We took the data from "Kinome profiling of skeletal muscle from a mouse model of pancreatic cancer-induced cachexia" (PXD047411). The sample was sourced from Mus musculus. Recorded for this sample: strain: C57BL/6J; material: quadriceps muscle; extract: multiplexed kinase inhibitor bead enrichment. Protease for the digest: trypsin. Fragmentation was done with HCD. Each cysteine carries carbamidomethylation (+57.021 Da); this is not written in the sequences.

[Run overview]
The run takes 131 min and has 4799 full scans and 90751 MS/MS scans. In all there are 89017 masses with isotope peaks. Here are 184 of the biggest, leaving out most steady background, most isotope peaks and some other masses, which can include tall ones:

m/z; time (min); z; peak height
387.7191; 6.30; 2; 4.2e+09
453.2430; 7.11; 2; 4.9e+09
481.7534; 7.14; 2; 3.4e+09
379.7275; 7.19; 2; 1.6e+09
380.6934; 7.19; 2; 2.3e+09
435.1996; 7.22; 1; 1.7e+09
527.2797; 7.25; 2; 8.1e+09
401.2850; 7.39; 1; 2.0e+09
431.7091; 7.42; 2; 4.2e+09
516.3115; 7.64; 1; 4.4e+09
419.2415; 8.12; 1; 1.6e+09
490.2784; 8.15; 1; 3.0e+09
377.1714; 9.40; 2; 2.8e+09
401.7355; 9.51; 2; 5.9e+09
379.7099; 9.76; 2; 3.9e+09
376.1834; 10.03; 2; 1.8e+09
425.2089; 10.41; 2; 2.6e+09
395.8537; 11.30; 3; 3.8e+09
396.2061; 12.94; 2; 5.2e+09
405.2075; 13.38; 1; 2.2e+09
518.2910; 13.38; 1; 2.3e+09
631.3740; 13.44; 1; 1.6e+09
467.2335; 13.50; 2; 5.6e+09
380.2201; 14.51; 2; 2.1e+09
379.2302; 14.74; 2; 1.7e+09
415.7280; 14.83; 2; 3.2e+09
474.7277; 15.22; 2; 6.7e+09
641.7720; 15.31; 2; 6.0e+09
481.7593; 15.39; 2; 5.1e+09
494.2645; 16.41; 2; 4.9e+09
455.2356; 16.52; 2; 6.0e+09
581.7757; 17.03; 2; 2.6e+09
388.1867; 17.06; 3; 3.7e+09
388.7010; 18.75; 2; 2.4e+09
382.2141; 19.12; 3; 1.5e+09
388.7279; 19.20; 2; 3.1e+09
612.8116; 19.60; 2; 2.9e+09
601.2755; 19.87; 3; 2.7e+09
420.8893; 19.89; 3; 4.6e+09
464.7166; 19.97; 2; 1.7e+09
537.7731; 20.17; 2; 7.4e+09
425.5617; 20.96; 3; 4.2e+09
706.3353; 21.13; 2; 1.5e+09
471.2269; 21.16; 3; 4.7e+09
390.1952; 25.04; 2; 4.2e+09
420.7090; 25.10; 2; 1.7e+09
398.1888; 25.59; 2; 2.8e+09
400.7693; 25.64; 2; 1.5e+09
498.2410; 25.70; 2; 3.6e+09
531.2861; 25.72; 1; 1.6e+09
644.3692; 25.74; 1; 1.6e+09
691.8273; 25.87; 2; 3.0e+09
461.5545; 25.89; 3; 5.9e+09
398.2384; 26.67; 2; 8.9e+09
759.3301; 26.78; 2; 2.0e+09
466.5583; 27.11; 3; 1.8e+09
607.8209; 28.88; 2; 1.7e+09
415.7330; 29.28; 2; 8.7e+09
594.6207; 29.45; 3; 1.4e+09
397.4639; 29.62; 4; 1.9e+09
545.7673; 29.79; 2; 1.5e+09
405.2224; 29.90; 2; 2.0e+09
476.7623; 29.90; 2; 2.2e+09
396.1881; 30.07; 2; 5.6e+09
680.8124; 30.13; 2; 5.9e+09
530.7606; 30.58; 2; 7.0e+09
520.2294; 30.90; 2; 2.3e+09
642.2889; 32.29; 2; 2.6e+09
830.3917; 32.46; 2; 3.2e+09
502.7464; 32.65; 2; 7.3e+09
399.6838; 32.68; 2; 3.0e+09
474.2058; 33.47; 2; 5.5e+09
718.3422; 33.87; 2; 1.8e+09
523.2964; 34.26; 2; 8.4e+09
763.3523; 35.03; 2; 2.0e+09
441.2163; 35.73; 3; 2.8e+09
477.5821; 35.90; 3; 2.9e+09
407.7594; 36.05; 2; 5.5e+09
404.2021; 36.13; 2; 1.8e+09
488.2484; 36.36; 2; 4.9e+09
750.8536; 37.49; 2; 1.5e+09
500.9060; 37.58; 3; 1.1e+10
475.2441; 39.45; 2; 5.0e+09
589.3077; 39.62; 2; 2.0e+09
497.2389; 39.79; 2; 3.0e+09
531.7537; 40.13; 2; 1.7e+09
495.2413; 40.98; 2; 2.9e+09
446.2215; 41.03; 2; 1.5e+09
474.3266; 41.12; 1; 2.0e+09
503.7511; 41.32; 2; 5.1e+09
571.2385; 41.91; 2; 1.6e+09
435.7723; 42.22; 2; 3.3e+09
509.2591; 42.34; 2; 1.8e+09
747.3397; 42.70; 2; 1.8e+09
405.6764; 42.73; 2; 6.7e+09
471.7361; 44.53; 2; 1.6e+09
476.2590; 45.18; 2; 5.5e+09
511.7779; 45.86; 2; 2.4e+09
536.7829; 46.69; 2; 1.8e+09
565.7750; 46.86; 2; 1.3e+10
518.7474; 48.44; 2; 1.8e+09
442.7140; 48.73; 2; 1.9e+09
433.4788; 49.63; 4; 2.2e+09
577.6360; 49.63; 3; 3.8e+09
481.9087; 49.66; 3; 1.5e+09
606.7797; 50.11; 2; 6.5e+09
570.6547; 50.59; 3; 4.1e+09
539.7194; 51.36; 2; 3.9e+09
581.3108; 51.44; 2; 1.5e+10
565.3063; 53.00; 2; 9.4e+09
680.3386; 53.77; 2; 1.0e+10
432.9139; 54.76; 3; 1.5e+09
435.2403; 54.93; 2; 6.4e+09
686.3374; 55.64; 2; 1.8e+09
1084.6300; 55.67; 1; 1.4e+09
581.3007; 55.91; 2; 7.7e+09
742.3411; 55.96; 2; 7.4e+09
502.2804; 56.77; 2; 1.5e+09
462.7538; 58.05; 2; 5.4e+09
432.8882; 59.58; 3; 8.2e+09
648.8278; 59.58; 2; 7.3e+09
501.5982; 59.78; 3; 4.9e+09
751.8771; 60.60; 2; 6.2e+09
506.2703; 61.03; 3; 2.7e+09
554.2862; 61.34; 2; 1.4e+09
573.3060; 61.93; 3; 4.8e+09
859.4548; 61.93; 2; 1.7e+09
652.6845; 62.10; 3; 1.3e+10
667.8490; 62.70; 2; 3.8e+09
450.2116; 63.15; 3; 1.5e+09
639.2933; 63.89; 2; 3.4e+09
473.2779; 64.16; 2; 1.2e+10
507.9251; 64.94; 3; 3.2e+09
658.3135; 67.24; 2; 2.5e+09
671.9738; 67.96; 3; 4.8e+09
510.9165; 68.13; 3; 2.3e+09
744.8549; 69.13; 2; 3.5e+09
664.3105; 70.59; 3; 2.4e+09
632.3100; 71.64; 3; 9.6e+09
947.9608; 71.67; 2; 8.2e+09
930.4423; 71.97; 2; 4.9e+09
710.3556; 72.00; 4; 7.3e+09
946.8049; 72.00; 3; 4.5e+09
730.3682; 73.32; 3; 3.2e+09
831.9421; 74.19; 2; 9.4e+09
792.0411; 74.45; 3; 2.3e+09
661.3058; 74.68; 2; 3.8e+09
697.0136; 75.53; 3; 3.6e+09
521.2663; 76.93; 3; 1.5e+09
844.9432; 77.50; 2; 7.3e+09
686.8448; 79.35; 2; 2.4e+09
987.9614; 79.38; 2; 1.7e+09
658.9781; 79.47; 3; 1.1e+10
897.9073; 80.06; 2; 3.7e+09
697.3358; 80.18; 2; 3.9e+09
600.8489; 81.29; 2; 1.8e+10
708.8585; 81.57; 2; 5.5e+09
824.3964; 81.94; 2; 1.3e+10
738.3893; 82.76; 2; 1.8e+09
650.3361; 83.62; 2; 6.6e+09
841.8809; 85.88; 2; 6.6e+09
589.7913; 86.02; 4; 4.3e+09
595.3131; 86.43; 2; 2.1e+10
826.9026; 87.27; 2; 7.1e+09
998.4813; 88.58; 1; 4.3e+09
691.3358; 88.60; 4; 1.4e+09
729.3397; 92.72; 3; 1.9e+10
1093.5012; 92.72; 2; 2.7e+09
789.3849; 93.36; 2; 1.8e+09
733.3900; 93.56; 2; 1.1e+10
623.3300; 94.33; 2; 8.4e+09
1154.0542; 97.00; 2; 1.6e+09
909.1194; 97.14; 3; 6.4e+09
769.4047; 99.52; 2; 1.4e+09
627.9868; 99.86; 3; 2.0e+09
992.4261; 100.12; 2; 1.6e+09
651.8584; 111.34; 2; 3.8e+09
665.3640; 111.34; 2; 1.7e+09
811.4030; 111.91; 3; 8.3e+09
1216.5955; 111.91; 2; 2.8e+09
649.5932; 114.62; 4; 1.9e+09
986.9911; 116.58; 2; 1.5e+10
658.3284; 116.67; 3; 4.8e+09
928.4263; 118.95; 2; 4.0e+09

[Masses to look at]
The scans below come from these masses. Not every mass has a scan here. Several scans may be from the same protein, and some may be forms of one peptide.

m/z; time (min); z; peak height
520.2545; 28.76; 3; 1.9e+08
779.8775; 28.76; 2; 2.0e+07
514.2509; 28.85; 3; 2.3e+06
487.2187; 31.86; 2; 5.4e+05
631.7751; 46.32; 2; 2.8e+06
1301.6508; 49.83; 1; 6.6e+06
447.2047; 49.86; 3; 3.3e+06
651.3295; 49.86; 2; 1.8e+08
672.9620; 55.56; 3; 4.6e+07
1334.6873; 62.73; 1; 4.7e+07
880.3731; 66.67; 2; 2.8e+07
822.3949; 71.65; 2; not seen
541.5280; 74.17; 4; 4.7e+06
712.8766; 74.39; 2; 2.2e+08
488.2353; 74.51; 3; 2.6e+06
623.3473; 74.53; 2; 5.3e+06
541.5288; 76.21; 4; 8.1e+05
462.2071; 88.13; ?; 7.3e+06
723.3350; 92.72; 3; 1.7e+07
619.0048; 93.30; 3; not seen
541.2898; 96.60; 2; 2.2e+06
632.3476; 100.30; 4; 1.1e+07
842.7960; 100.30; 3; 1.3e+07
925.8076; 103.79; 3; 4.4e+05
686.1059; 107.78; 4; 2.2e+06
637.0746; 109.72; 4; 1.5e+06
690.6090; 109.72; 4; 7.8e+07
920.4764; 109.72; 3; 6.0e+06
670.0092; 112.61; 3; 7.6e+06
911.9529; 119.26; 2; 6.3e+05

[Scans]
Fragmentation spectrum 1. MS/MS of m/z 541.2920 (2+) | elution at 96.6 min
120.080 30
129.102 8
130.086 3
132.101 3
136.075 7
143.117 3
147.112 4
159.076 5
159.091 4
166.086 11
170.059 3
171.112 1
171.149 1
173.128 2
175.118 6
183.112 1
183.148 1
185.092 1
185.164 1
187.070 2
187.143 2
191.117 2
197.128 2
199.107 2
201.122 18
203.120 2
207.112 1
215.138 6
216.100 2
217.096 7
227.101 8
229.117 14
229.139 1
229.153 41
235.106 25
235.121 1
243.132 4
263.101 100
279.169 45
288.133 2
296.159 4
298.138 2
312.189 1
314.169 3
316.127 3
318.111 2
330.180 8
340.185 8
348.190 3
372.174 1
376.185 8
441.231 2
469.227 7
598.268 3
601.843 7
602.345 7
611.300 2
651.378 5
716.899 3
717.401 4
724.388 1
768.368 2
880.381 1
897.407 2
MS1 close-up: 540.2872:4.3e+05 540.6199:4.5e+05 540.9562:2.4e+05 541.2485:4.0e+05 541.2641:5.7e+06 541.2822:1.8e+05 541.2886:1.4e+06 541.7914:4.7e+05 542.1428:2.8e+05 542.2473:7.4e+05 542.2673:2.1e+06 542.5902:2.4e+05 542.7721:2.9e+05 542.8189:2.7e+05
Match: EIAAPELEPL
Est. probability: 0.80
Lower-ranked matches: none
Peaks accounted for: y1 132.10 | y2 229.15 | b2 243.13 | b3 314.17 | b6 611.30 | b7 724.39 | y3-H2O 340.19 | b3-H2O 296.16 | a2 215.14

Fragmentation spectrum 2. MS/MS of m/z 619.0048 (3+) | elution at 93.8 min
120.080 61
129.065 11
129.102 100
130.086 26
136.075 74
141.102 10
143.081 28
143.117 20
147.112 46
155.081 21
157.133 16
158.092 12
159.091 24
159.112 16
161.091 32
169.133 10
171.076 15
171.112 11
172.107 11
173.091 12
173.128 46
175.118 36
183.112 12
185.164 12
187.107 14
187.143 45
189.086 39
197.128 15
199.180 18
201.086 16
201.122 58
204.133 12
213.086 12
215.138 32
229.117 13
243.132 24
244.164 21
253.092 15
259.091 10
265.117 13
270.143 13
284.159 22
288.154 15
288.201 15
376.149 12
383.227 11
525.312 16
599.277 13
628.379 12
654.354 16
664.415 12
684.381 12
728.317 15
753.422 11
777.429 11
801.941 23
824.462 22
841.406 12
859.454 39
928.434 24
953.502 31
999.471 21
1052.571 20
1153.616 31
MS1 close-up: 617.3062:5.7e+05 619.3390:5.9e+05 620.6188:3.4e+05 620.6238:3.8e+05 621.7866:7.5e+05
Match: STISVTLTVEAVEHQIK
Est. probability: 0.99
Lower-ranked matches: none
Peaks accounted for: y1 147.11 | y4 525.31 | y5 654.35 | y6 753.42 | y7 824.46 | y8 953.50 | y9 1052.57 | y10 1153.62 | y12^2 684.38 | y14^2 777.43 | b2 189.09 | y1-H2O 129.10 | y1-NH3 130.09 | b2-H2O 171.08 | b3-H2O 284.16 | a2 161.09 | int(SVT-H2O) 270.14 | int(SVT) 288.15

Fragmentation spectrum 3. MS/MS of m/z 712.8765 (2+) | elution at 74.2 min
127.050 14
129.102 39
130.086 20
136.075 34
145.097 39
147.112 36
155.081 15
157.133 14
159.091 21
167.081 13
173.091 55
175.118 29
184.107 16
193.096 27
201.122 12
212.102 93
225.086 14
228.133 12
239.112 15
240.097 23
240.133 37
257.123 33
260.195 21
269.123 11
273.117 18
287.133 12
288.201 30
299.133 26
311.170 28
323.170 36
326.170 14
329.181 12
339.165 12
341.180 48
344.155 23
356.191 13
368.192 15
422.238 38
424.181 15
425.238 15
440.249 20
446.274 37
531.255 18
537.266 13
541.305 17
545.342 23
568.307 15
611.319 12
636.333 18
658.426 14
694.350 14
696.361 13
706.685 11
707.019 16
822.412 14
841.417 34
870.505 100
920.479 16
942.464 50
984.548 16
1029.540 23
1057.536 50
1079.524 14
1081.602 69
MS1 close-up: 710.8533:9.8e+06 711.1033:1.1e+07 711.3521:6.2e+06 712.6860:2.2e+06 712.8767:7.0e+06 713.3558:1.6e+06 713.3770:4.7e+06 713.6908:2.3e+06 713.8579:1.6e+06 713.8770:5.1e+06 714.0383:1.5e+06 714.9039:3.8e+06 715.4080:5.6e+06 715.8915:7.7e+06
Match: ATGNPNPDIVWLK
Est. probability: 0.99
Lower-ranked matches: none
Peaks accounted for: y1 147.11 | y2 260.20 | y3 446.27 | y4 545.34 | y5 658.43 | y7 870.51 | y8 984.55 | y9 1081.60 | y9^2 541.31 | b2 173.09 | b4 344.16 | y1-H2O 129.10 | y1-NH3 130.09 | b2-H2O 155.08 | b3-H2O 212.10 | b5-NH3 424.18 | a2 145.10 | int(GNP) 269.12 | int(TGN) 273.12 | int(PDI) 326.17 | int(PDIV) 425.24 | int(PNPDI) 537.27 | int(PDIVW) 611.32 | int(PNPDIV) 636.33 | imm(W) 159.09

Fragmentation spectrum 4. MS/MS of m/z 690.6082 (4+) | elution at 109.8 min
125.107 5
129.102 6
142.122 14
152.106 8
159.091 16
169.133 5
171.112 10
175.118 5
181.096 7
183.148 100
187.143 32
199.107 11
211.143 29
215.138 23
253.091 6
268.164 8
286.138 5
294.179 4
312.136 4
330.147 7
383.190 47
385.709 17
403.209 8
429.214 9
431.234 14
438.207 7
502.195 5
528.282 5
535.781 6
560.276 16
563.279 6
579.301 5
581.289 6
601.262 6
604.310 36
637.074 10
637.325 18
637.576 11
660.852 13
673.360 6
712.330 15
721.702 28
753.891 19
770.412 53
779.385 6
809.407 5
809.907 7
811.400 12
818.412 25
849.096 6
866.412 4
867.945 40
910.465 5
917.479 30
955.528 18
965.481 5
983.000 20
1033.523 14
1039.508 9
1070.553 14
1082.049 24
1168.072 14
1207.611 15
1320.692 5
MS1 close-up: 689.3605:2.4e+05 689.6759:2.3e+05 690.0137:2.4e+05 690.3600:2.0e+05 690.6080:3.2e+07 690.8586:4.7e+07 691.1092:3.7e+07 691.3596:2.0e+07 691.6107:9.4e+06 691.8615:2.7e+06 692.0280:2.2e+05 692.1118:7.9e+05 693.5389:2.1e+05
Match: LTPIGDPTMVVEWLHDGKPLEAANR
Est. probability: 0.99
Lower-ranked matches: none
Peaks accounted for: y1 175.12 | y4 431.23 | y5 560.28 | y6 673.36 | y7 770.41 | y7^2 385.71 | y9 955.53 | y10 1070.55 | y10^2 535.78 | y11 1207.61 | y11^2 604.31 | y11^3 403.21 | y12 1320.69 | y12^2 660.85 | y13^2 753.89 | y14^2 818.41 | y15^2 867.95 | y16^2 917.48 | y17^2 983.00 | y18^2 1033.52 | y19^2 1082.05 | y19^3 721.70 | y21^2 1168.07 | y23^3 849.10 | y23^4 637.07 | b2 215.14 | y14-H2O^2 809.41 | b3-H2O 294.18 | a2 187.14 | int(IG) 171.11 | int(TP-H2O) 181.10 | int(PI-CO) 183.15 | int(TP) 199.11 | int(PI) 211.14 | int(HD) 253.09 | int(PIG) 268.16 | int(IGD) 286.14 | int(PTM-H2O) 312.14 | int(PTM) 330.15 | int(PIGD) 383.19 | int(EWL) 429.21 | int(HDGK) 438.21 | int(VEWL) 528.28 | int(PIGDPT) 581.29 | imm(W) 159.09 | y23^4+i 637.33 | y23^4+2i 637.58 | y14-H2O^2+i 809.91

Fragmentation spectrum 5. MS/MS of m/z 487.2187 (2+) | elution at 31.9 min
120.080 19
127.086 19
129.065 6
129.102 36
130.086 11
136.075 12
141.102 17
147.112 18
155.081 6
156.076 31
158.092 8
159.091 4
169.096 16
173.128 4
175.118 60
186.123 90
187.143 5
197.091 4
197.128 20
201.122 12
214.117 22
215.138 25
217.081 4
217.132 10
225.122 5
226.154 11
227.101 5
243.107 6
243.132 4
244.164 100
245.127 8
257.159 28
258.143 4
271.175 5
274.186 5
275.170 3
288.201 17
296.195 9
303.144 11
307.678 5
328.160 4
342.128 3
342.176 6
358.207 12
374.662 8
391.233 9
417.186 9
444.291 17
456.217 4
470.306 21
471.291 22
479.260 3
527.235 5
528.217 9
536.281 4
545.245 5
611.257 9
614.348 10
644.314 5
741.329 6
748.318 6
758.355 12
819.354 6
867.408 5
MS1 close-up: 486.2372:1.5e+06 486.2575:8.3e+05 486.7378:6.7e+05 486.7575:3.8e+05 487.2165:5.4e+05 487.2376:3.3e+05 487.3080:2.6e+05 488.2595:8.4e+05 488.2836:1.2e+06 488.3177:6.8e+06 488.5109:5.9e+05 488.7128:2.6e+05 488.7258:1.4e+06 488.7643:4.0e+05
Match: GPAHFECR
Est. probability: 0.60
Lower-ranked matches: none
Peaks accounted for: y1 175.12 | y4 611.26 | y5 748.32 | y5^2 374.66 | y6 819.35 | b2 155.08 | y1-NH3 158.09 | a2 127.09 | imm(F) 120.08

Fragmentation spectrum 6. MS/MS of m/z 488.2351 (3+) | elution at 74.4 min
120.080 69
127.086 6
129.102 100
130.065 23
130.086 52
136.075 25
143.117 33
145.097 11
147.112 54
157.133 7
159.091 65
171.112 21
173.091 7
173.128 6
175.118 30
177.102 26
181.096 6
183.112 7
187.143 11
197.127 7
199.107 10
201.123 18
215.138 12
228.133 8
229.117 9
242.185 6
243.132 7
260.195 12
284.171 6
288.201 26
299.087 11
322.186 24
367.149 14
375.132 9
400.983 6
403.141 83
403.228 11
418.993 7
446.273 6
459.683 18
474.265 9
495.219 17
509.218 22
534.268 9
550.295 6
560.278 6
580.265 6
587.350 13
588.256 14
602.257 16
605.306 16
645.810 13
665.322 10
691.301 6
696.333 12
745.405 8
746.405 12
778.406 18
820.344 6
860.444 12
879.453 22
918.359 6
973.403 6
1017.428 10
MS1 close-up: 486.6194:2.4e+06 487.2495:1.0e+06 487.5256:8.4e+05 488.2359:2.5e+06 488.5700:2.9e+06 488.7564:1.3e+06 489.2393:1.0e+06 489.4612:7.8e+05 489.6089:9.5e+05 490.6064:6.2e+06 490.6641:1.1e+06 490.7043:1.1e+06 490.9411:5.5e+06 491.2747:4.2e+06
Relative to scan 3, the neutral mass is about 37.95 Da heavier. Recurring here: scan 3's b2, y1, y2 and y3. Moved by the same mass, divided by the ion's charge: scan 3's y9^2 to 560.28.
Match: ATGNPNPDIVWLK, carrying a calcium ion in place of two protons (+37.947 Da) at an undetermined site
Est. probability: 0.90
Lower-ranked matches: none
Peaks accounted for: y1 147.11 | y2 260.20 | y3 446.27 | y9^2 560.28 | y11^2 645.81 | y12^2 696.33 | b2 173.09 | b9 918.36 | b10 1017.43 | y1-H2O 129.10 | y1-NH3 130.09 | y2-H2O 242.19 | a2 145.10 | imm(W) 159.09

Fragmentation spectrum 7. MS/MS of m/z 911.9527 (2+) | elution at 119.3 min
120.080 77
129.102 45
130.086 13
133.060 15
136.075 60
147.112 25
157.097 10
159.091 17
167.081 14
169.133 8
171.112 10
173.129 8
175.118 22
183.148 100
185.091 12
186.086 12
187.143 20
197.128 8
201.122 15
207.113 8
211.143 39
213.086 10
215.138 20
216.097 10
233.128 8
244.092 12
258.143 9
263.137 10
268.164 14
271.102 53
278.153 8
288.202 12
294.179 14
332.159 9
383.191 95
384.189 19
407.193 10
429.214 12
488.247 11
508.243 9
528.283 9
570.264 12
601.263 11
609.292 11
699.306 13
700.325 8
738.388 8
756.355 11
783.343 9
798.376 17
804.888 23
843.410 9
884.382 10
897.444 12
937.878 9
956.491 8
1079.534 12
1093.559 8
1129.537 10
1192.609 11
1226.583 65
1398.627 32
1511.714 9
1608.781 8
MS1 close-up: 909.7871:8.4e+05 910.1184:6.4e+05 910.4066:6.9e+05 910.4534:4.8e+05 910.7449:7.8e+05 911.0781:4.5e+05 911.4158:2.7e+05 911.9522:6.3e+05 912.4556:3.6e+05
Against scan 4, this peptide measures about 936.51 Da lighter. The peaks in common include scan 4's b2. Moved by the same mass: scan 4's y11 to 271.10 (y2 here), y12 to 384.19 (y3 here).
Match: LTPIGDPTMVVEWLHD
Est. probability: 0.99
Lower-ranked matches: none
Peaks accounted for: y2 271.10 | y3 384.19 | y4 570.26 | y5 699.31 | y6 798.38 | y7 897.44 | y9 1129.54 | y10 1226.58 | y12 1398.63 | y13 1511.71 | y13^2 756.36 | y14 1608.78 | y14^2 804.89 | b2 215.14 | b2-H2O 197.13 | b3-H2O 294.18 | a2 187.14 | int(PIG) 268.16 | int(PIGD) 383.19 | int(EWL) 429.21 | int(VEWL) 528.28 | imm(W) 159.09

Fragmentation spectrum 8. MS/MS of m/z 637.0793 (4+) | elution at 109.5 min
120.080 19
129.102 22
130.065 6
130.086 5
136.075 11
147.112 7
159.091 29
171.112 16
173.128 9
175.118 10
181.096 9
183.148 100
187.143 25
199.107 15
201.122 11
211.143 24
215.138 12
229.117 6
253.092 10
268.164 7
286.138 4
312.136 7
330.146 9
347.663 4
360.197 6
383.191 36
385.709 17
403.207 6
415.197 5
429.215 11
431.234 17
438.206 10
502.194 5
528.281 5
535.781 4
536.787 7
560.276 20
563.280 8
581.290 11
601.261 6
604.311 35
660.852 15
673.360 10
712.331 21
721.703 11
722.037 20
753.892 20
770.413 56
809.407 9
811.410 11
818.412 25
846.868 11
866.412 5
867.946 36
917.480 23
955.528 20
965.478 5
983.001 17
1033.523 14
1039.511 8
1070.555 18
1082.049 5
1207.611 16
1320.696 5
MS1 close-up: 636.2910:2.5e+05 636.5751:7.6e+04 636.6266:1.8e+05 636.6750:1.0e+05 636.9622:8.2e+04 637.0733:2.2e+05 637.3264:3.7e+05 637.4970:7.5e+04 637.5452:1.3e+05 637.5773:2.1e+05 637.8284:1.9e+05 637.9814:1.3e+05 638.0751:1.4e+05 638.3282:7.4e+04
Against scan 4, this peptide measures about 214.12 Da lighter. The two peak together, so the shorter may have broken off the longer in the ion source. Shared peaks include that scan's y13^2, y14^2, y15^2, y16^2, y17^2, y18^2, y19^2 and y19^3.
Match: PIGDPTMVVEWLHDGKPLEAANR
Est. probability: 0.90
Lower-ranked matches: none
Peaks accounted for: y1 175.12 | y3 360.20 | y4 431.23 | y5 560.28 | y6 673.36 | y7 770.41 | y7^2 385.71 | y9 955.53 | y10 1070.56 | y10^2 535.78 | y11 1207.61 | y11^2 604.31 | y11^3 403.21 | y12 1320.70 | y12^2 660.85 | y13^2 753.89 | y14^2 818.41 | y15^2 867.95 | y16^2 917.48 | y17^2 983.00 | y18^2 1033.52 | y19^2 1082.05 | y19^3 721.70 | b2 211.14 | b3 268.16 | b4 383.19 | b6 581.29 | b7 712.33 | b10 1039.51 | y14-H2O^2 809.41 | b6-H2O 563.28 | a2 183.15 | int(IG) 171.11 | int(PT-H2O) 181.10 | int(PT) 199.11 | int(VE-CO) 201.12 | int(VE) 229.12 | int(HD) 253.09 | int(IGD) 286.14 | int(PTM-H2O) 312.14 | int(PTM) 330.15 | int(VEW) 415.20 | int(EWL) 429.22 | int(HDGK) 438.21 | int(VEWL) 528.28 | imm(W) 159.09 | y19^3+i 722.04

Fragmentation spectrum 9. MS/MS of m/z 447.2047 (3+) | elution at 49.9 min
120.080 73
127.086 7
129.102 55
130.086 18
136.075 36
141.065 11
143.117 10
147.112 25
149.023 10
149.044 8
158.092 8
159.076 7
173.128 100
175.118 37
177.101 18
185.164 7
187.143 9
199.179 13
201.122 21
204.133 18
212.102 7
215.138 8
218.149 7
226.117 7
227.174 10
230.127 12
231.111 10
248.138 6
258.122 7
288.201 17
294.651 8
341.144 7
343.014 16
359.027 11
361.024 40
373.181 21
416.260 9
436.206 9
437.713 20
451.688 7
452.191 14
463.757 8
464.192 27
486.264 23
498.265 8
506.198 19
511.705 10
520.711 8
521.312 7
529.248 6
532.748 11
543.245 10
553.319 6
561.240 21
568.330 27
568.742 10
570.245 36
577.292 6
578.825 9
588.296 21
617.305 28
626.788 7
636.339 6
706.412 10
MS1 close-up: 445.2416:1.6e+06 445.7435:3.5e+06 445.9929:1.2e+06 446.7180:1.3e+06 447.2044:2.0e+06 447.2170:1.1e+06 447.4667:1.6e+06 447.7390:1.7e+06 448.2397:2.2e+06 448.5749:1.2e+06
Match: SLVEESQLPDGK with a calcium ion in place of two protons (+37.947 Da); the site is not settled
Est. probability: 0.40
Lower-ranked matches: none
Peaks accounted for: y1 147.11 | y2 204.13 | y9^2 520.71 | y10^2 570.25 | y11^2 626.79 | b2 201.12 | y1-H2O 129.10 | y1-NH3 130.09 | y9-H2O^2 511.71 | y10-H2O^2 561.24 | a2 173.13

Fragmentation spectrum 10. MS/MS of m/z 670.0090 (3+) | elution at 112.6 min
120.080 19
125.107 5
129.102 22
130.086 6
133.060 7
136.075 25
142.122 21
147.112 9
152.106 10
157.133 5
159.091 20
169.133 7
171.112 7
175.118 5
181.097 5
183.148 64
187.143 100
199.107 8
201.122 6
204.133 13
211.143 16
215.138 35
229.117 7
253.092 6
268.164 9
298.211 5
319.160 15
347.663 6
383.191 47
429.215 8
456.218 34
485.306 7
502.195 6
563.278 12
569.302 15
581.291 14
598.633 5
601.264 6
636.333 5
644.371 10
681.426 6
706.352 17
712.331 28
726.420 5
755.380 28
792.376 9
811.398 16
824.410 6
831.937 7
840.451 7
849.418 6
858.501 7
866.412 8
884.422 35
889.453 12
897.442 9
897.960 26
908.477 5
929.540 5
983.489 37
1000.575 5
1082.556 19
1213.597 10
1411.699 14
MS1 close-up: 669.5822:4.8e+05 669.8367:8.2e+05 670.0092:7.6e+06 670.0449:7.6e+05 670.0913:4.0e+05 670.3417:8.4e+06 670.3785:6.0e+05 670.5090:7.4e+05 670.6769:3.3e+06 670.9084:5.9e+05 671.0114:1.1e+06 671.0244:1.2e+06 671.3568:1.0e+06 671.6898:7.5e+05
Relative to scan 7, the neutral mass is about 185.11 Da heavier. Recurring here: that scan's b2. Shifted by that mass: that scan's y2 to 456.22 (y4 here), y3 to 569.30 (y5 here), y4 to 755.38 (y6 here), y5 to 884.42 (y7 here), y6 to 983.49 (y8 here).
Match: LTPIGDPTMVVEWLHDGK
Est. probability: 0.99
Lower-ranked matches: none
Peaks accounted for: y1 147.11 | y2 204.13 | y3 319.16 | y4 456.22 | y5 569.30 | y6 755.38 | y7 884.42 | y8 983.49 | y9 1082.56 | y10 1213.60 | y12 1411.70 | y12^2 706.35 | y14^2 792.38 | y16^2 897.44 | y16^3 598.63 | b2 215.14 | y1-H2O 129.10 | y1-NH3 130.09 | y7-H2O 866.41 | a2 187.14 | int(IG) 171.11 | int(TP-H2O) 181.10 | int(PI-CO) 183.15 | int(TP) 199.11 | int(VE-CO) 201.12 | int(PI) 211.14 | int(VE) 229.12 | int(HD) 253.09 | int(PIG) 268.16 | int(PIGD) 383.19 | int(PTMV) 429.22 | int(PIGDPT) 581.29 | imm(W) 159.09

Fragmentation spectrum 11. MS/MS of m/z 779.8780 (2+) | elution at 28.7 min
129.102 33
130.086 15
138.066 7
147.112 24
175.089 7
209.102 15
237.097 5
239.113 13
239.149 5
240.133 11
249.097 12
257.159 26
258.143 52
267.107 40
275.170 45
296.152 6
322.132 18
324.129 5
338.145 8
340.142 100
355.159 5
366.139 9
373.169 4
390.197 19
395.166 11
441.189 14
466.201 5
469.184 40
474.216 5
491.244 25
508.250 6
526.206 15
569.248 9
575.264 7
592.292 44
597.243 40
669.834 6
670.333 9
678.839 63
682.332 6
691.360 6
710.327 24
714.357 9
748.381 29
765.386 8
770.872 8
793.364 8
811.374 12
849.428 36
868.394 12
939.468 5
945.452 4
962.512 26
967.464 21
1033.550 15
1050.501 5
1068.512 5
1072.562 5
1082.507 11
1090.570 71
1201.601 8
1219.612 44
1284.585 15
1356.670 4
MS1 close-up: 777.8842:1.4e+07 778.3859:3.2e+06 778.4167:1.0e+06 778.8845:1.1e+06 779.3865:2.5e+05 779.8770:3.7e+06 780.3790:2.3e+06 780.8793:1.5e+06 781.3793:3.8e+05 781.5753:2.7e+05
Match: MAHEGALTGVTTDQK
Est. probability: 0.99
Lower-ranked matches: none
Peaks accounted for: y1 147.11 | y2 275.17 | y3 390.20 | y4 491.24 | y5 592.29 | y6 691.36 | y7 748.38 | y8 849.43 | y9 962.51 | y10 1033.55 | y11 1090.57 | y12 1219.61 | y13 1356.67 | y13^2 678.84 | y14^2 714.36 | b3 340.14 | b4 469.18 | b5 526.21 | b6 597.24 | b7 710.33 | b8 811.37 | b9 868.39 | b10 967.46 | b11 1068.51 | b13 1284.59 | y1-H2O 129.10 | y1-NH3 130.09 | y2-H2O 257.16 | y2-NH3 258.14 | y3-NH3 373.17 | y4-NH3 474.22 | y5-NH3 575.26 | y11-H2O 1072.56 | y12-H2O 1201.60 | y13-H2O^2 669.83 | b3-H2O 322.13 | b8-H2O 793.36 | b11-H2O 1050.50 | a2 175.09 | a4 441.19 | a6 569.25 | a7 682.33 | a10 939.47 | parent-H2O^2 770.87 | int(AH) 209.10 | int(HE-CO) 239.11 | int(HE-H2O) 249.10 | int(HE) 267.11 | int(HEG) 324.13 | int(AHE) 338.15 | int(AHEG) 395.17 | y13-H2O^2+i 670.33

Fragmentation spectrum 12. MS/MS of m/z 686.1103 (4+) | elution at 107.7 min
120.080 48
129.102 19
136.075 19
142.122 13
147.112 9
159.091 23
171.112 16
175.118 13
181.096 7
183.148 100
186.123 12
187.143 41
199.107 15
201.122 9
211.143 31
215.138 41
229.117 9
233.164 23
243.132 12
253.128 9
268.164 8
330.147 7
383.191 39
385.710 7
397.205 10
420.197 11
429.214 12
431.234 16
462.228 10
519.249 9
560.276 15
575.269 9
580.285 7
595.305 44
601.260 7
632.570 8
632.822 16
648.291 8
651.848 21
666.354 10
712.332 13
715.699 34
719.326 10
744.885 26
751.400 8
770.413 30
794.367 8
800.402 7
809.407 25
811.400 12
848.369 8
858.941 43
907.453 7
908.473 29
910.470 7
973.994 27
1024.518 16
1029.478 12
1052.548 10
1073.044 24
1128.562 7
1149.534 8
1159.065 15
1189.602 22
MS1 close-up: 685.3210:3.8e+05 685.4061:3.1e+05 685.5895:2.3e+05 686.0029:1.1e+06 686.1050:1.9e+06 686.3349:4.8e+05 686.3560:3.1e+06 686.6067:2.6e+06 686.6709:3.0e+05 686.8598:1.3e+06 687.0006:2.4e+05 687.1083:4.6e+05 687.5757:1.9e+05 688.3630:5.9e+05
Compared with scan 4, this peptide measures about 17.99 Da lighter. The peaks in common include scan 4's b2, y1, y4, y5, y7 and y7^2. Shifted by that mass, divided by the ion's charge: that scan's y10 to 1052.55, y11 to 1189.60, y11^2 to 595.31, y11^3 to 397.21, y12^2 to 651.85.
Match: LTPIGDPTMVVEWLHD(-18.01)GKPLEAANR
Est. probability: 0.85
Lower-ranked matches: none
Peaks accounted for: y1 175.12 | y4 431.23 | y5 560.28 | y7 770.41 | y7^2 385.71 | y10 1052.55 | y11 1189.60 | y11^2 595.31 | y11^3 397.21 | y12^2 651.85 | y13^2 744.89 | y14^2 809.41 | y15^2 858.94 | y16^2 908.47 | y17^2 973.99 | y18^2 1024.52 | y19^2 1073.04 | y19^3 715.70 | y21^2 1159.07 | y23^4 632.57 | b2 215.14 | y14-H2O^2 800.40 | a2 187.14 | int(IG) 171.11 | int(TP-H2O) 181.10 | int(PI-CO) 183.15 | int(GK) 186.12 | int(TP) 199.11 | int(VE-CO) 201.12 | int(PI) 211.14 | int(VE) 229.12 | int(LE) 243.13 | int(PIG) 268.16 | int(PTM) 330.15 | int(PIGD) 383.19 | int(HD(-18.01)GK) 420.20 | int(EWL) 429.21 | imm(W) 159.09 | y23^4+i 632.82

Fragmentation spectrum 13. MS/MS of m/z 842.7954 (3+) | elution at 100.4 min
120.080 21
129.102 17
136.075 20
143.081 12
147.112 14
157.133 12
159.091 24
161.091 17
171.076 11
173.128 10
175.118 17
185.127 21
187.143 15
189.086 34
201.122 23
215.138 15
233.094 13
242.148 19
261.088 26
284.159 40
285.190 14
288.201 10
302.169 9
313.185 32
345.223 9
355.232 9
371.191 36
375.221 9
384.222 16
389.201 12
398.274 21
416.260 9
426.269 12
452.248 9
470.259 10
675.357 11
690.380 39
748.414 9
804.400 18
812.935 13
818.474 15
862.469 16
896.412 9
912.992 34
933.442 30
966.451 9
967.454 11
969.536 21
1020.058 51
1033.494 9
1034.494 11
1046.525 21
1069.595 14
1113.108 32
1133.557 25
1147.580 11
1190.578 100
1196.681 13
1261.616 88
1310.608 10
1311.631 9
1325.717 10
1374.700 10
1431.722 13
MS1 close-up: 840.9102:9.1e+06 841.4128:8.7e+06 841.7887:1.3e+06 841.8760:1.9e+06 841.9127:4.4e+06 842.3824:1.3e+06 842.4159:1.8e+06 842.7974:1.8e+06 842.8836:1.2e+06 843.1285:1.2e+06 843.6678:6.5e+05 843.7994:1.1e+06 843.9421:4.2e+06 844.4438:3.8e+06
Compared with scan 2, the neutral mass is about 671.37 Da heavier. Recurring here: that scan's b2 and y1. Shifted by that mass, divided by the ion's charge: scan 2's y4 to 1196.68 (y10 here), y5 to 1325.72 (y11 here), y12^2 to 1020.06 (y18^2 here), y14^2 to 1113.11 (y20^2 here).
Match: STISVTLTVEAVEHQIKPAFVEK
Est. probability: 0.99
Lower-ranked matches: none
Peaks accounted for: y1 147.11 | y3 375.22 | y6 690.38 | y7 818.47 | y10 1196.68 | y11 1325.72 | y13^2 748.41 | y14^2 812.94 | y15^2 862.47 | y16^2 912.99 | y17^2 969.54 | y18^2 1020.06 | y19^2 1069.60 | y20^2 1113.11 | b2 189.09 | b3 302.17 | b4 389.20 | y1-H2O 129.10 | b2-H2O 171.08 | b3-H2O 284.16 | b4-H2O 371.19 | b5-H2O 470.26 | a2 161.09 | imm(F) 120.08

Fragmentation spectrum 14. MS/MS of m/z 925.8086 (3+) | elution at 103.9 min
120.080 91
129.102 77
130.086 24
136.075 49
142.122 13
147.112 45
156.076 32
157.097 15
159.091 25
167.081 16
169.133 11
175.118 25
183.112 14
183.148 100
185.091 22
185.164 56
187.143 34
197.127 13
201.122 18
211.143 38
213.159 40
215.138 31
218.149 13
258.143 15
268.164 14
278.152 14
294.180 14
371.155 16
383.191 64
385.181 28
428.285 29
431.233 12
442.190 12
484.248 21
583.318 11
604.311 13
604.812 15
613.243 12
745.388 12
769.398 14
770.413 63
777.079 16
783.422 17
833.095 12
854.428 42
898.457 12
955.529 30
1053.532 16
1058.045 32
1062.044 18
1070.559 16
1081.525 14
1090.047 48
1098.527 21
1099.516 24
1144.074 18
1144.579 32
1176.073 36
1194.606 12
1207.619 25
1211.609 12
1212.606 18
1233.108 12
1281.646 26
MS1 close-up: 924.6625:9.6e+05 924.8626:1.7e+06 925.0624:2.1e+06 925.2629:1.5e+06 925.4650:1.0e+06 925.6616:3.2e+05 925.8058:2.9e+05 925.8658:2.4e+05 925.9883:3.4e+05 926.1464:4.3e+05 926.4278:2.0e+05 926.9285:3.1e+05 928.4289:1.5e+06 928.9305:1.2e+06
Relative to scan 4, this peptide measures about 16.00 Da heavier. Recurring here: scan 4's b2, y1, y4, y7, y9, y10, y11 and y11^2. Shifted by that mass, divided by the ion's charge: scan 4's y19^2 to 1090.05, y21^2 to 1176.07, y23^3 to 854.43.
Match: LTPIGDPTM(+15.99)VVEWLHDGKPLEAANR
Est. probability: 0.90
Lower-ranked matches: none
Peaks accounted for: y1 175.12 | y4 431.23 | y7 770.41 | y9 955.53 | y10 1070.56 | y11 1207.62 | y11^2 604.31 | y19^2 1090.05 | y21^2 1176.07 | y23^3 854.43 | b2 215.14 | y10-NH3 1053.53 | y19-CH4SO^2 1058.05 | y19-NH3^2 1081.53 | y21-CH4SO^2 1144.07 | b2-H2O 197.13 | b3-H2O 294.18 | a2 187.14 | int(PIG) 268.16 | int(GDPT) 371.16 | int(PIGD) 383.19 | imm(W) 159.09 | y11^2+i 604.81 | y21-CH4SO^2+i 1144.58

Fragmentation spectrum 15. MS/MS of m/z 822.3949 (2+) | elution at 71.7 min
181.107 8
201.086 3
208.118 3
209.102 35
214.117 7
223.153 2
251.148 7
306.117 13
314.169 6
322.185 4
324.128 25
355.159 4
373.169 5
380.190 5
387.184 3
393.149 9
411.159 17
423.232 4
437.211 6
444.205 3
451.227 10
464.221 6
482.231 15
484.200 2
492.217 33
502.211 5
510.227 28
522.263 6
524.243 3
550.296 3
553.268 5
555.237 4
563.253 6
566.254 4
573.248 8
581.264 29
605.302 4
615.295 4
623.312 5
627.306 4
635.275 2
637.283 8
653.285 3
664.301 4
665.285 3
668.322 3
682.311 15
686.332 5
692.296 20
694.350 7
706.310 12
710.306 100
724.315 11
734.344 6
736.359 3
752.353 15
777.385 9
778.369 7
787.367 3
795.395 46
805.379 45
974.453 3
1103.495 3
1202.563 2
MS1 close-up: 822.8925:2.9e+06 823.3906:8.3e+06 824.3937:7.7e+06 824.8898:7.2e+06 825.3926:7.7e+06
Match: VNVEVEFAEPEPER
Est. probability: 0.90
Lower-ranked matches: none
Peaks accounted for: y5 627.31 | y8 974.45 | y9 1103.50 | y10 1202.56 | b2 214.12

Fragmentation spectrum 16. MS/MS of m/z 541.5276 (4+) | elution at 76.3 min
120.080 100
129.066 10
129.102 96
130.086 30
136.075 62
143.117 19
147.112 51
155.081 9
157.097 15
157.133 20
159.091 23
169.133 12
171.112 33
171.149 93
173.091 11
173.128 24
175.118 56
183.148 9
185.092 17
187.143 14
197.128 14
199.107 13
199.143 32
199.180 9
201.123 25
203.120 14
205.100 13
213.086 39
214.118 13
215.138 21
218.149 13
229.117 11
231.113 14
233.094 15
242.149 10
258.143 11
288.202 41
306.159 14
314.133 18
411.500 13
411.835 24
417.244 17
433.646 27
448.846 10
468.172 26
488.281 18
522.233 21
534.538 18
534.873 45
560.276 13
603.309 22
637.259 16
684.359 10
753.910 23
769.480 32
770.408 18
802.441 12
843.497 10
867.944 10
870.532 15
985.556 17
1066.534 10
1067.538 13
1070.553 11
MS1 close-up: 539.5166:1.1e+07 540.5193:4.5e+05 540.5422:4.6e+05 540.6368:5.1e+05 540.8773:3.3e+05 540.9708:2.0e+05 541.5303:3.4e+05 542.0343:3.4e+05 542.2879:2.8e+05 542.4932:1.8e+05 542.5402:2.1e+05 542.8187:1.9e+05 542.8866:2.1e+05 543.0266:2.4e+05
Match: PTMVVEWLHDGKPLEAANR
Est. probability: 0.50
Lower-ranked matches: none
Peaks accounted for: y1 175.12 | y5 560.28 | y7 770.41 | y10 1070.55 | y15^2 867.94 | b2 199.11 | a2 171.11 | imm(W) 159.09

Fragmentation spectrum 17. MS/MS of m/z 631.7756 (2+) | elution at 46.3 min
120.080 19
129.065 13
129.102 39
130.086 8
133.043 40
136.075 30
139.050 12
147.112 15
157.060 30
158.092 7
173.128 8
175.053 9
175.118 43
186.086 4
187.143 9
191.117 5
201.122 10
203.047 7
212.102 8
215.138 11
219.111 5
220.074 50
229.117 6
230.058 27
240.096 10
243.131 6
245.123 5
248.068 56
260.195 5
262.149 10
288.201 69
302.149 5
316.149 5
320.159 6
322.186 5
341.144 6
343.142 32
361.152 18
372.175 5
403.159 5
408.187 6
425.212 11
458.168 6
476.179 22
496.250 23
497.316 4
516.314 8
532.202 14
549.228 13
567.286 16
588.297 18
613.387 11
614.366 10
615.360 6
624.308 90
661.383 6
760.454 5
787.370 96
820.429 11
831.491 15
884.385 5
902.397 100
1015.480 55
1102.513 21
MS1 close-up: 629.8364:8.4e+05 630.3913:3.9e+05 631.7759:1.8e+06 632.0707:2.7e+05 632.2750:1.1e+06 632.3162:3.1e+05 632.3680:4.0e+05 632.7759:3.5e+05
Match: CSLDYGAAYSR
Est. probability: 0.99
Lower-ranked matches: none
Peaks accounted for: y1 175.12 | y2 262.15 | y3 425.21 | y4 496.25 | y5 567.29 | y6 624.31 | y7 787.37 | y8 902.40 | y9 1015.48 | y10 1102.51 | b2 248.07 | b3 361.15 | b4 476.18 | y1-NH3 158.09 | y2-NH3 245.12 | y3-NH3 408.19 | y8-H2O 884.39 | b2-H2O 230.06 | b3-H2O 343.14 | b4-H2O 458.17 | a1 133.04 | a2 220.07 | int(GA) 129.07 | int(SL-CO) 173.13 | int(SL) 201.12 | int(LD) 229.12 | int(SLD) 316.15 | imm(Y) 136.08

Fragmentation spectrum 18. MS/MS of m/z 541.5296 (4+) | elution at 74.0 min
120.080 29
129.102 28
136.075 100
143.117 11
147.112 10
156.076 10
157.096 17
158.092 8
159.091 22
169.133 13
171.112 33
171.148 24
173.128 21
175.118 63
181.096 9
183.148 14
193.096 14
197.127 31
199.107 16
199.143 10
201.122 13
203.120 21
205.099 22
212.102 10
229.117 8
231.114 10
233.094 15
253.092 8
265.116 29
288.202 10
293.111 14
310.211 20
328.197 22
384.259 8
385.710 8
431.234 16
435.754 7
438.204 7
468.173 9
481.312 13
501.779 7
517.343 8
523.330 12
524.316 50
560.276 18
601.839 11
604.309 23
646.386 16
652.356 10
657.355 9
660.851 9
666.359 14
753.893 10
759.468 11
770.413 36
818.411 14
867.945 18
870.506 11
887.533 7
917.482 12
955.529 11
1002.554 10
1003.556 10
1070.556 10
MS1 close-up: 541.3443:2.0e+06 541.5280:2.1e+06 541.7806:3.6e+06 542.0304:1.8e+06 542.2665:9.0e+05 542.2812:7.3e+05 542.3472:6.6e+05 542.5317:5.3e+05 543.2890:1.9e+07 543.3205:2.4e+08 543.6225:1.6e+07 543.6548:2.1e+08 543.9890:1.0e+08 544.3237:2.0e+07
Relative to scan 8, the neutral mass is about 382.20 Da lighter. Recurring here: scan 8's y9, y10, y11^2, y12^2, y13^2, y14^2, y15^2 and y16^2.
Match: PTMVVEWLHDGKPLEAANR
Est. probability: 0.99
Lower-ranked matches: none
Peaks accounted for: y1 175.12 | y4 431.23 | y5 560.28 | y7 770.41 | y7^2 385.71 | y9 955.53 | y10 1070.56 | y11^2 604.31 | y12^2 660.85 | y13^2 753.89 | y14^2 818.41 | y15^2 867.95 | y16^2 917.48 | b2 199.11 | y1-NH3 158.09 | b2-H2O 181.10 | a2 171.11 | int(HDGK) 438.20 | imm(W) 159.09

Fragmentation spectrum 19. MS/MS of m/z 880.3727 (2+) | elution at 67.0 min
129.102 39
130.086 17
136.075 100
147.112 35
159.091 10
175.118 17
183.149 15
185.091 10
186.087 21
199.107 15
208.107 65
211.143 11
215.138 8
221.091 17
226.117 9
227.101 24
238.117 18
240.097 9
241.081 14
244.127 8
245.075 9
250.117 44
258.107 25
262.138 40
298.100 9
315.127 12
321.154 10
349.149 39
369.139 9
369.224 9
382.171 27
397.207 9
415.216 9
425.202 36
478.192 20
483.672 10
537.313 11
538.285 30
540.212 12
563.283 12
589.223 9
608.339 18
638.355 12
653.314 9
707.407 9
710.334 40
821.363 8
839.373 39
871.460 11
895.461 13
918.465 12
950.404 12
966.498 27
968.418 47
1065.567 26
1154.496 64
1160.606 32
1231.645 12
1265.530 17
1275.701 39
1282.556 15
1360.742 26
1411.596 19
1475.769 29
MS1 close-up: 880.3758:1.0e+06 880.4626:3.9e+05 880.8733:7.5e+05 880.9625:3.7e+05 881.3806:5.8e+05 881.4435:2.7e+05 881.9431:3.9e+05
Match: YGQEQWEEGDLYDK
Est. probability: 0.99
Lower-ranked matches: none
Peaks accounted for: y1 147.11 | y2 262.14 | y3 425.20 | y4 538.29 | y5 653.31 | y6 710.33 | y7 839.37 | y8 968.42 | y9 1154.50 | y10 1282.56 | y11 1411.60 | b2 221.09 | b3 349.15 | b4 478.19 | y1-H2O 129.10 | y1-NH3 130.09 | y2-H2O 244.13 | y7-H2O 821.36 | y8-H2O 950.40 | y10-NH3 1265.53 | b5-NH3 589.22 | a3 321.15 | int(GQ) 186.09 | int(QE-H2O) 240.10 | int(QE) 258.11 | int(GQE) 315.13 | imm(Y) 136.08 | imm(W) 159.09

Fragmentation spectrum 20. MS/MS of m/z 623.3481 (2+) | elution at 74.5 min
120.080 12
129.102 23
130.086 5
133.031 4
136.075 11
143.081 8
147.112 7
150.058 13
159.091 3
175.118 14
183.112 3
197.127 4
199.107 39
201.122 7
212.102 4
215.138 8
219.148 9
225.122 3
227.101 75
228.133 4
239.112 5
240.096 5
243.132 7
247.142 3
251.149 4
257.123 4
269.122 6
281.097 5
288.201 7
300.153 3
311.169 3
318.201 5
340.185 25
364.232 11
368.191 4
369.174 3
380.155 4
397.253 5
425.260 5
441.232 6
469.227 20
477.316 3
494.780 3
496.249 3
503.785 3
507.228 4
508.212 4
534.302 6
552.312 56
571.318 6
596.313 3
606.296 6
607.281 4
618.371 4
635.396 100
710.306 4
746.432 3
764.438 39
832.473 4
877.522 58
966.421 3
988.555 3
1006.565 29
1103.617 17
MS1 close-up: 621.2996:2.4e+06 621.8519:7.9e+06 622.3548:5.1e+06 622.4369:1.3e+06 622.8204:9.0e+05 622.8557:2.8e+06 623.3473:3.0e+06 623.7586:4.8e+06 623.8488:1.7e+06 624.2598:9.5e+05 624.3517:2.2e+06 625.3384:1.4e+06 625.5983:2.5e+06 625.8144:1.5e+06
Match: AAPELEPLHLR
Est. probability: 0.99
Lower-ranked matches: none
Peaks accounted for: y1 175.12 | y2 288.20 | y3 425.26 | y5 635.40 | y5^2 318.20 | y6 764.44 | y7 877.52 | y8 1006.57 | y8^2 503.79 | y9 1103.62 | y9^2 552.31 | b2 143.08 | b4 369.17 | y5-NH3 618.37 | y6-H2O 746.43 | y8-H2O 988.56 | y8-H2O^2 494.78 | int(PE-CO) 199.11 | int(EL-CO) 215.14 | int(EL-H2O) 225.12 | int(PE) 227.10 | int(EL) 243.13 | int(LH) 251.15 | int(PEL) 340.19 | int(LHL) 364.23 | int(PELE) 469.23

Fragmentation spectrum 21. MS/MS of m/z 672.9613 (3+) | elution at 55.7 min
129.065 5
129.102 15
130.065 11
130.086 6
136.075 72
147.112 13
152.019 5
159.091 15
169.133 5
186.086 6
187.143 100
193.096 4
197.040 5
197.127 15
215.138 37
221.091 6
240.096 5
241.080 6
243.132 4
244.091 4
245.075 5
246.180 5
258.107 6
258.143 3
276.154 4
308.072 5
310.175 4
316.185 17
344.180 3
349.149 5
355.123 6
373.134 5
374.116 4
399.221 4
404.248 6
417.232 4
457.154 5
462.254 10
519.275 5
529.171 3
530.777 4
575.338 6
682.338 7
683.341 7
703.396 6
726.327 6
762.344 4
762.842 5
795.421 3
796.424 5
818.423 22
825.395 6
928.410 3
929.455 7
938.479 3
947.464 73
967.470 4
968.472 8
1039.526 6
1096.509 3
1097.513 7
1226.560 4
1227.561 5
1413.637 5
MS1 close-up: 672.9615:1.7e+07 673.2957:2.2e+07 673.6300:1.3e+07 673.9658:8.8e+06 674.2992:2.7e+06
Against scan 19, this peptide measures about 257.13 Da heavier. The peaks in common include scan 19's b2, b3 and y1. Shifted by that mass: that scan's y2 to 519.28 (y4 here), y3 to 682.34 (y5 here), y4 to 795.42 (y6 here), y6 to 967.47 (y8 here), y7 to 1096.51 (y9 here).
Match: YGQEQWEEGDLYDKEK
Est. probability: 0.99
Lower-ranked matches: none
Peaks accounted for: y1 147.11 | y2 276.15 | y3 404.25 | y4 519.28 | y5 682.34 | y6 795.42 | y8 967.47 | y9 1096.51 | b2 221.09 | b3 349.15 | y1-H2O 129.10 | y1-NH3 130.09 | y2-H2O 258.14 | a2 193.10 | imm(Y) 136.08 | imm(W) 159.09

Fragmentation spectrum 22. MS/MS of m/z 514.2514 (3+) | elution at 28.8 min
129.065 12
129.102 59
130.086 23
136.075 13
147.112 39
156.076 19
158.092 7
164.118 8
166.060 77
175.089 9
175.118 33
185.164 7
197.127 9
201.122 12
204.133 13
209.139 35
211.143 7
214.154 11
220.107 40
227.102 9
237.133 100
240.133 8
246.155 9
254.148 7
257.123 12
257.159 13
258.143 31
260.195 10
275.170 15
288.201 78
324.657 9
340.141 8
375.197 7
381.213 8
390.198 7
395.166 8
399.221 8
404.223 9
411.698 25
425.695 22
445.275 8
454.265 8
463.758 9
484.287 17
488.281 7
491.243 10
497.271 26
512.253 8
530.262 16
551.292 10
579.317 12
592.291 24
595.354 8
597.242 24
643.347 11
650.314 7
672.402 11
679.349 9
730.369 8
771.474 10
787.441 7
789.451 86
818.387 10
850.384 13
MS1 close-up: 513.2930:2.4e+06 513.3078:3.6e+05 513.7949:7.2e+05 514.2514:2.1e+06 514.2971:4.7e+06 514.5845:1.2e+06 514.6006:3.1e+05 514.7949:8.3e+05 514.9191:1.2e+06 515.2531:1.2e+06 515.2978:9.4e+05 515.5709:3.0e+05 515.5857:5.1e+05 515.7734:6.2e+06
Against scan 11, the neutral mass is about 18.01 Da lighter. The peaks in common include scan 11's b3, b6, y1, y2, y3, y4 and y5. Shifted by that mass: that scan's b9 to 850.38.
Match: MAHEGALT(-18.01)GVTTDQK
Est. probability: 0.75
Lower-ranked matches: none
Peaks accounted for: y1 147.11 | y2 275.17 | y3 390.20 | y4 491.24 | y5 592.29 | b3 340.14 | b6 597.24 | b9 850.38 | b9^2 425.70 | y1-H2O 129.10 | y1-NH3 130.09 | y2-H2O 257.16 | y2-NH3 258.14 | y7-H2O 730.37 | a2 175.09 | int(T(-18.01)GV) 240.13 | int(LT(-18.01)G) 254.15 | int(AHEG) 395.17

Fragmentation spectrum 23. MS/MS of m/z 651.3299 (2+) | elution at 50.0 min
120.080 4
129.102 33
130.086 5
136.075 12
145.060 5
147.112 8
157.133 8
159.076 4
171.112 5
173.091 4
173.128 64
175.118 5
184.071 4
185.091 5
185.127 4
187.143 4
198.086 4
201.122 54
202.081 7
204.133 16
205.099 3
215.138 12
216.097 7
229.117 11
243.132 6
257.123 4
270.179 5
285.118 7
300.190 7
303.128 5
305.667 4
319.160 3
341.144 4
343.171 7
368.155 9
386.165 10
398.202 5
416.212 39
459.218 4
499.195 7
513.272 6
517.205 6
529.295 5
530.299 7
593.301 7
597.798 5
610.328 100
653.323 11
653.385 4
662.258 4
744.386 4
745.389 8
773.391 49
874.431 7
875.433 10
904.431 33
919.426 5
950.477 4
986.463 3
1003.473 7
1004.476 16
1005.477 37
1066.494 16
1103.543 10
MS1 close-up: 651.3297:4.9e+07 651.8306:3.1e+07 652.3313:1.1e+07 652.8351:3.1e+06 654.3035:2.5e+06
Match: SLVEESQLPDGK
Est. probability: 0.99
Lower-ranked matches: none
Peaks accounted for: y1 147.11 | y2 204.13 | y3 319.16 | y4 416.21 | y5 529.30 | y7 744.39 | b2 201.12 | b3 300.19 | y1-H2O 129.10 | y1-NH3 130.09 | y4-H2O 398.20 | a2 173.13

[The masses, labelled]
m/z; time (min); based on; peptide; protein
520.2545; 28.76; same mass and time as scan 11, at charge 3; MAHEGALTGVTTDQK; Ttn
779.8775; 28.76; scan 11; MAHEGALTGVTTDQK; Ttn
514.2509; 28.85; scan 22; MAHEGALT(-18.01)GVTTDQK (uncertain); Ttn, if the peptide is right
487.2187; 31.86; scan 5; GPAHFECR (uncertain); Ttn, if the peptide is right
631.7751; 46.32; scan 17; CSLDYGAAYSR; Ttn
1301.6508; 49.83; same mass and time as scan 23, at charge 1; SLVEESQLPDGK; Ttn
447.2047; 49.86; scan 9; SLVEESQLPDGK with a calcium ion in place of two protons (+37.947 Da) (unlocalised) (only a guess); Ttn, if the peptide is right
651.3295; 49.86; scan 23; SLVEESQLPDGK; Ttn
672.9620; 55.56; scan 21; YGQEQWEEGDLYDKEK; Ttn
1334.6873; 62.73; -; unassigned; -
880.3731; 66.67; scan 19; YGQEQWEEGDLYDK; Ttn
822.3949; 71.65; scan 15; VNVEVEFAEPEPER; Ttn
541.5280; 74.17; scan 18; PTMVVEWLHDGKPLEAANR; Ttn
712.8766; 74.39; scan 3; ATGNPNPDIVWLK; Ttn
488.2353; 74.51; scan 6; ATGNPNPDIVWLK, carrying a calcium ion in place of two protons (+37.947 Da) at an undetermined site; Ttn
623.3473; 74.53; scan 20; AAPELEPLHLR; Ttn
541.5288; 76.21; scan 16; PTMVVEWLHDGKPLEAANR (only a guess); Ttn, if the peptide is right
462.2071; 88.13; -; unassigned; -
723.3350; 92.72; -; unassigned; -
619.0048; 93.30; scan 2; STISVTLTVEAVEHQIK; Ttn
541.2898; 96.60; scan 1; EIAAPELEPL (uncertain); Ttn, if the peptide is right
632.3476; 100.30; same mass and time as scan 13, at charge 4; STISVTLTVEAVEHQIKPAFVEK; Ttn
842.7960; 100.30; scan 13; STISVTLTVEAVEHQIKPAFVEK; Ttn
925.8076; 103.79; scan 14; LTPIGDPTM(+15.99)VVEWLHDGKPLEAANR; Ttn
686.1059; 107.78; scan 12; LTPIGDPTMVVEWLHD(-18.01)GKPLEAANR; Ttn
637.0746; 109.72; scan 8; PIGDPTMVVEWLHDGKPLEAANR; Ttn
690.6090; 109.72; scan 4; LTPIGDPTMVVEWLHDGKPLEAANR; Ttn
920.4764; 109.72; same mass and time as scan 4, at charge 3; LTPIGDPTMVVEWLHDGKPLEAANR; Ttn
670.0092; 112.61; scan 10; LTPIGDPTMVVEWLHDGK; Ttn
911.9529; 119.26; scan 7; LTPIGDPTMVVEWLHD; Ttn

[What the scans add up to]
- Scans 2, 3, 4, 6, 7, 8, 10, 11, 12, 13, 14, 15, 17, 18, 19, 20, 21 and 23: 15 peptides of Titin (Ttn, A2ASS6). These scans cover residues 1545-1567, 1585-1597, 1651-1664, 1679-1705, 1732-1756, 1766-1776, 1805-1816 and 1828-1842 of its 35213 residues. Scans 1, 5, 9, 16 and 22 may belong here too.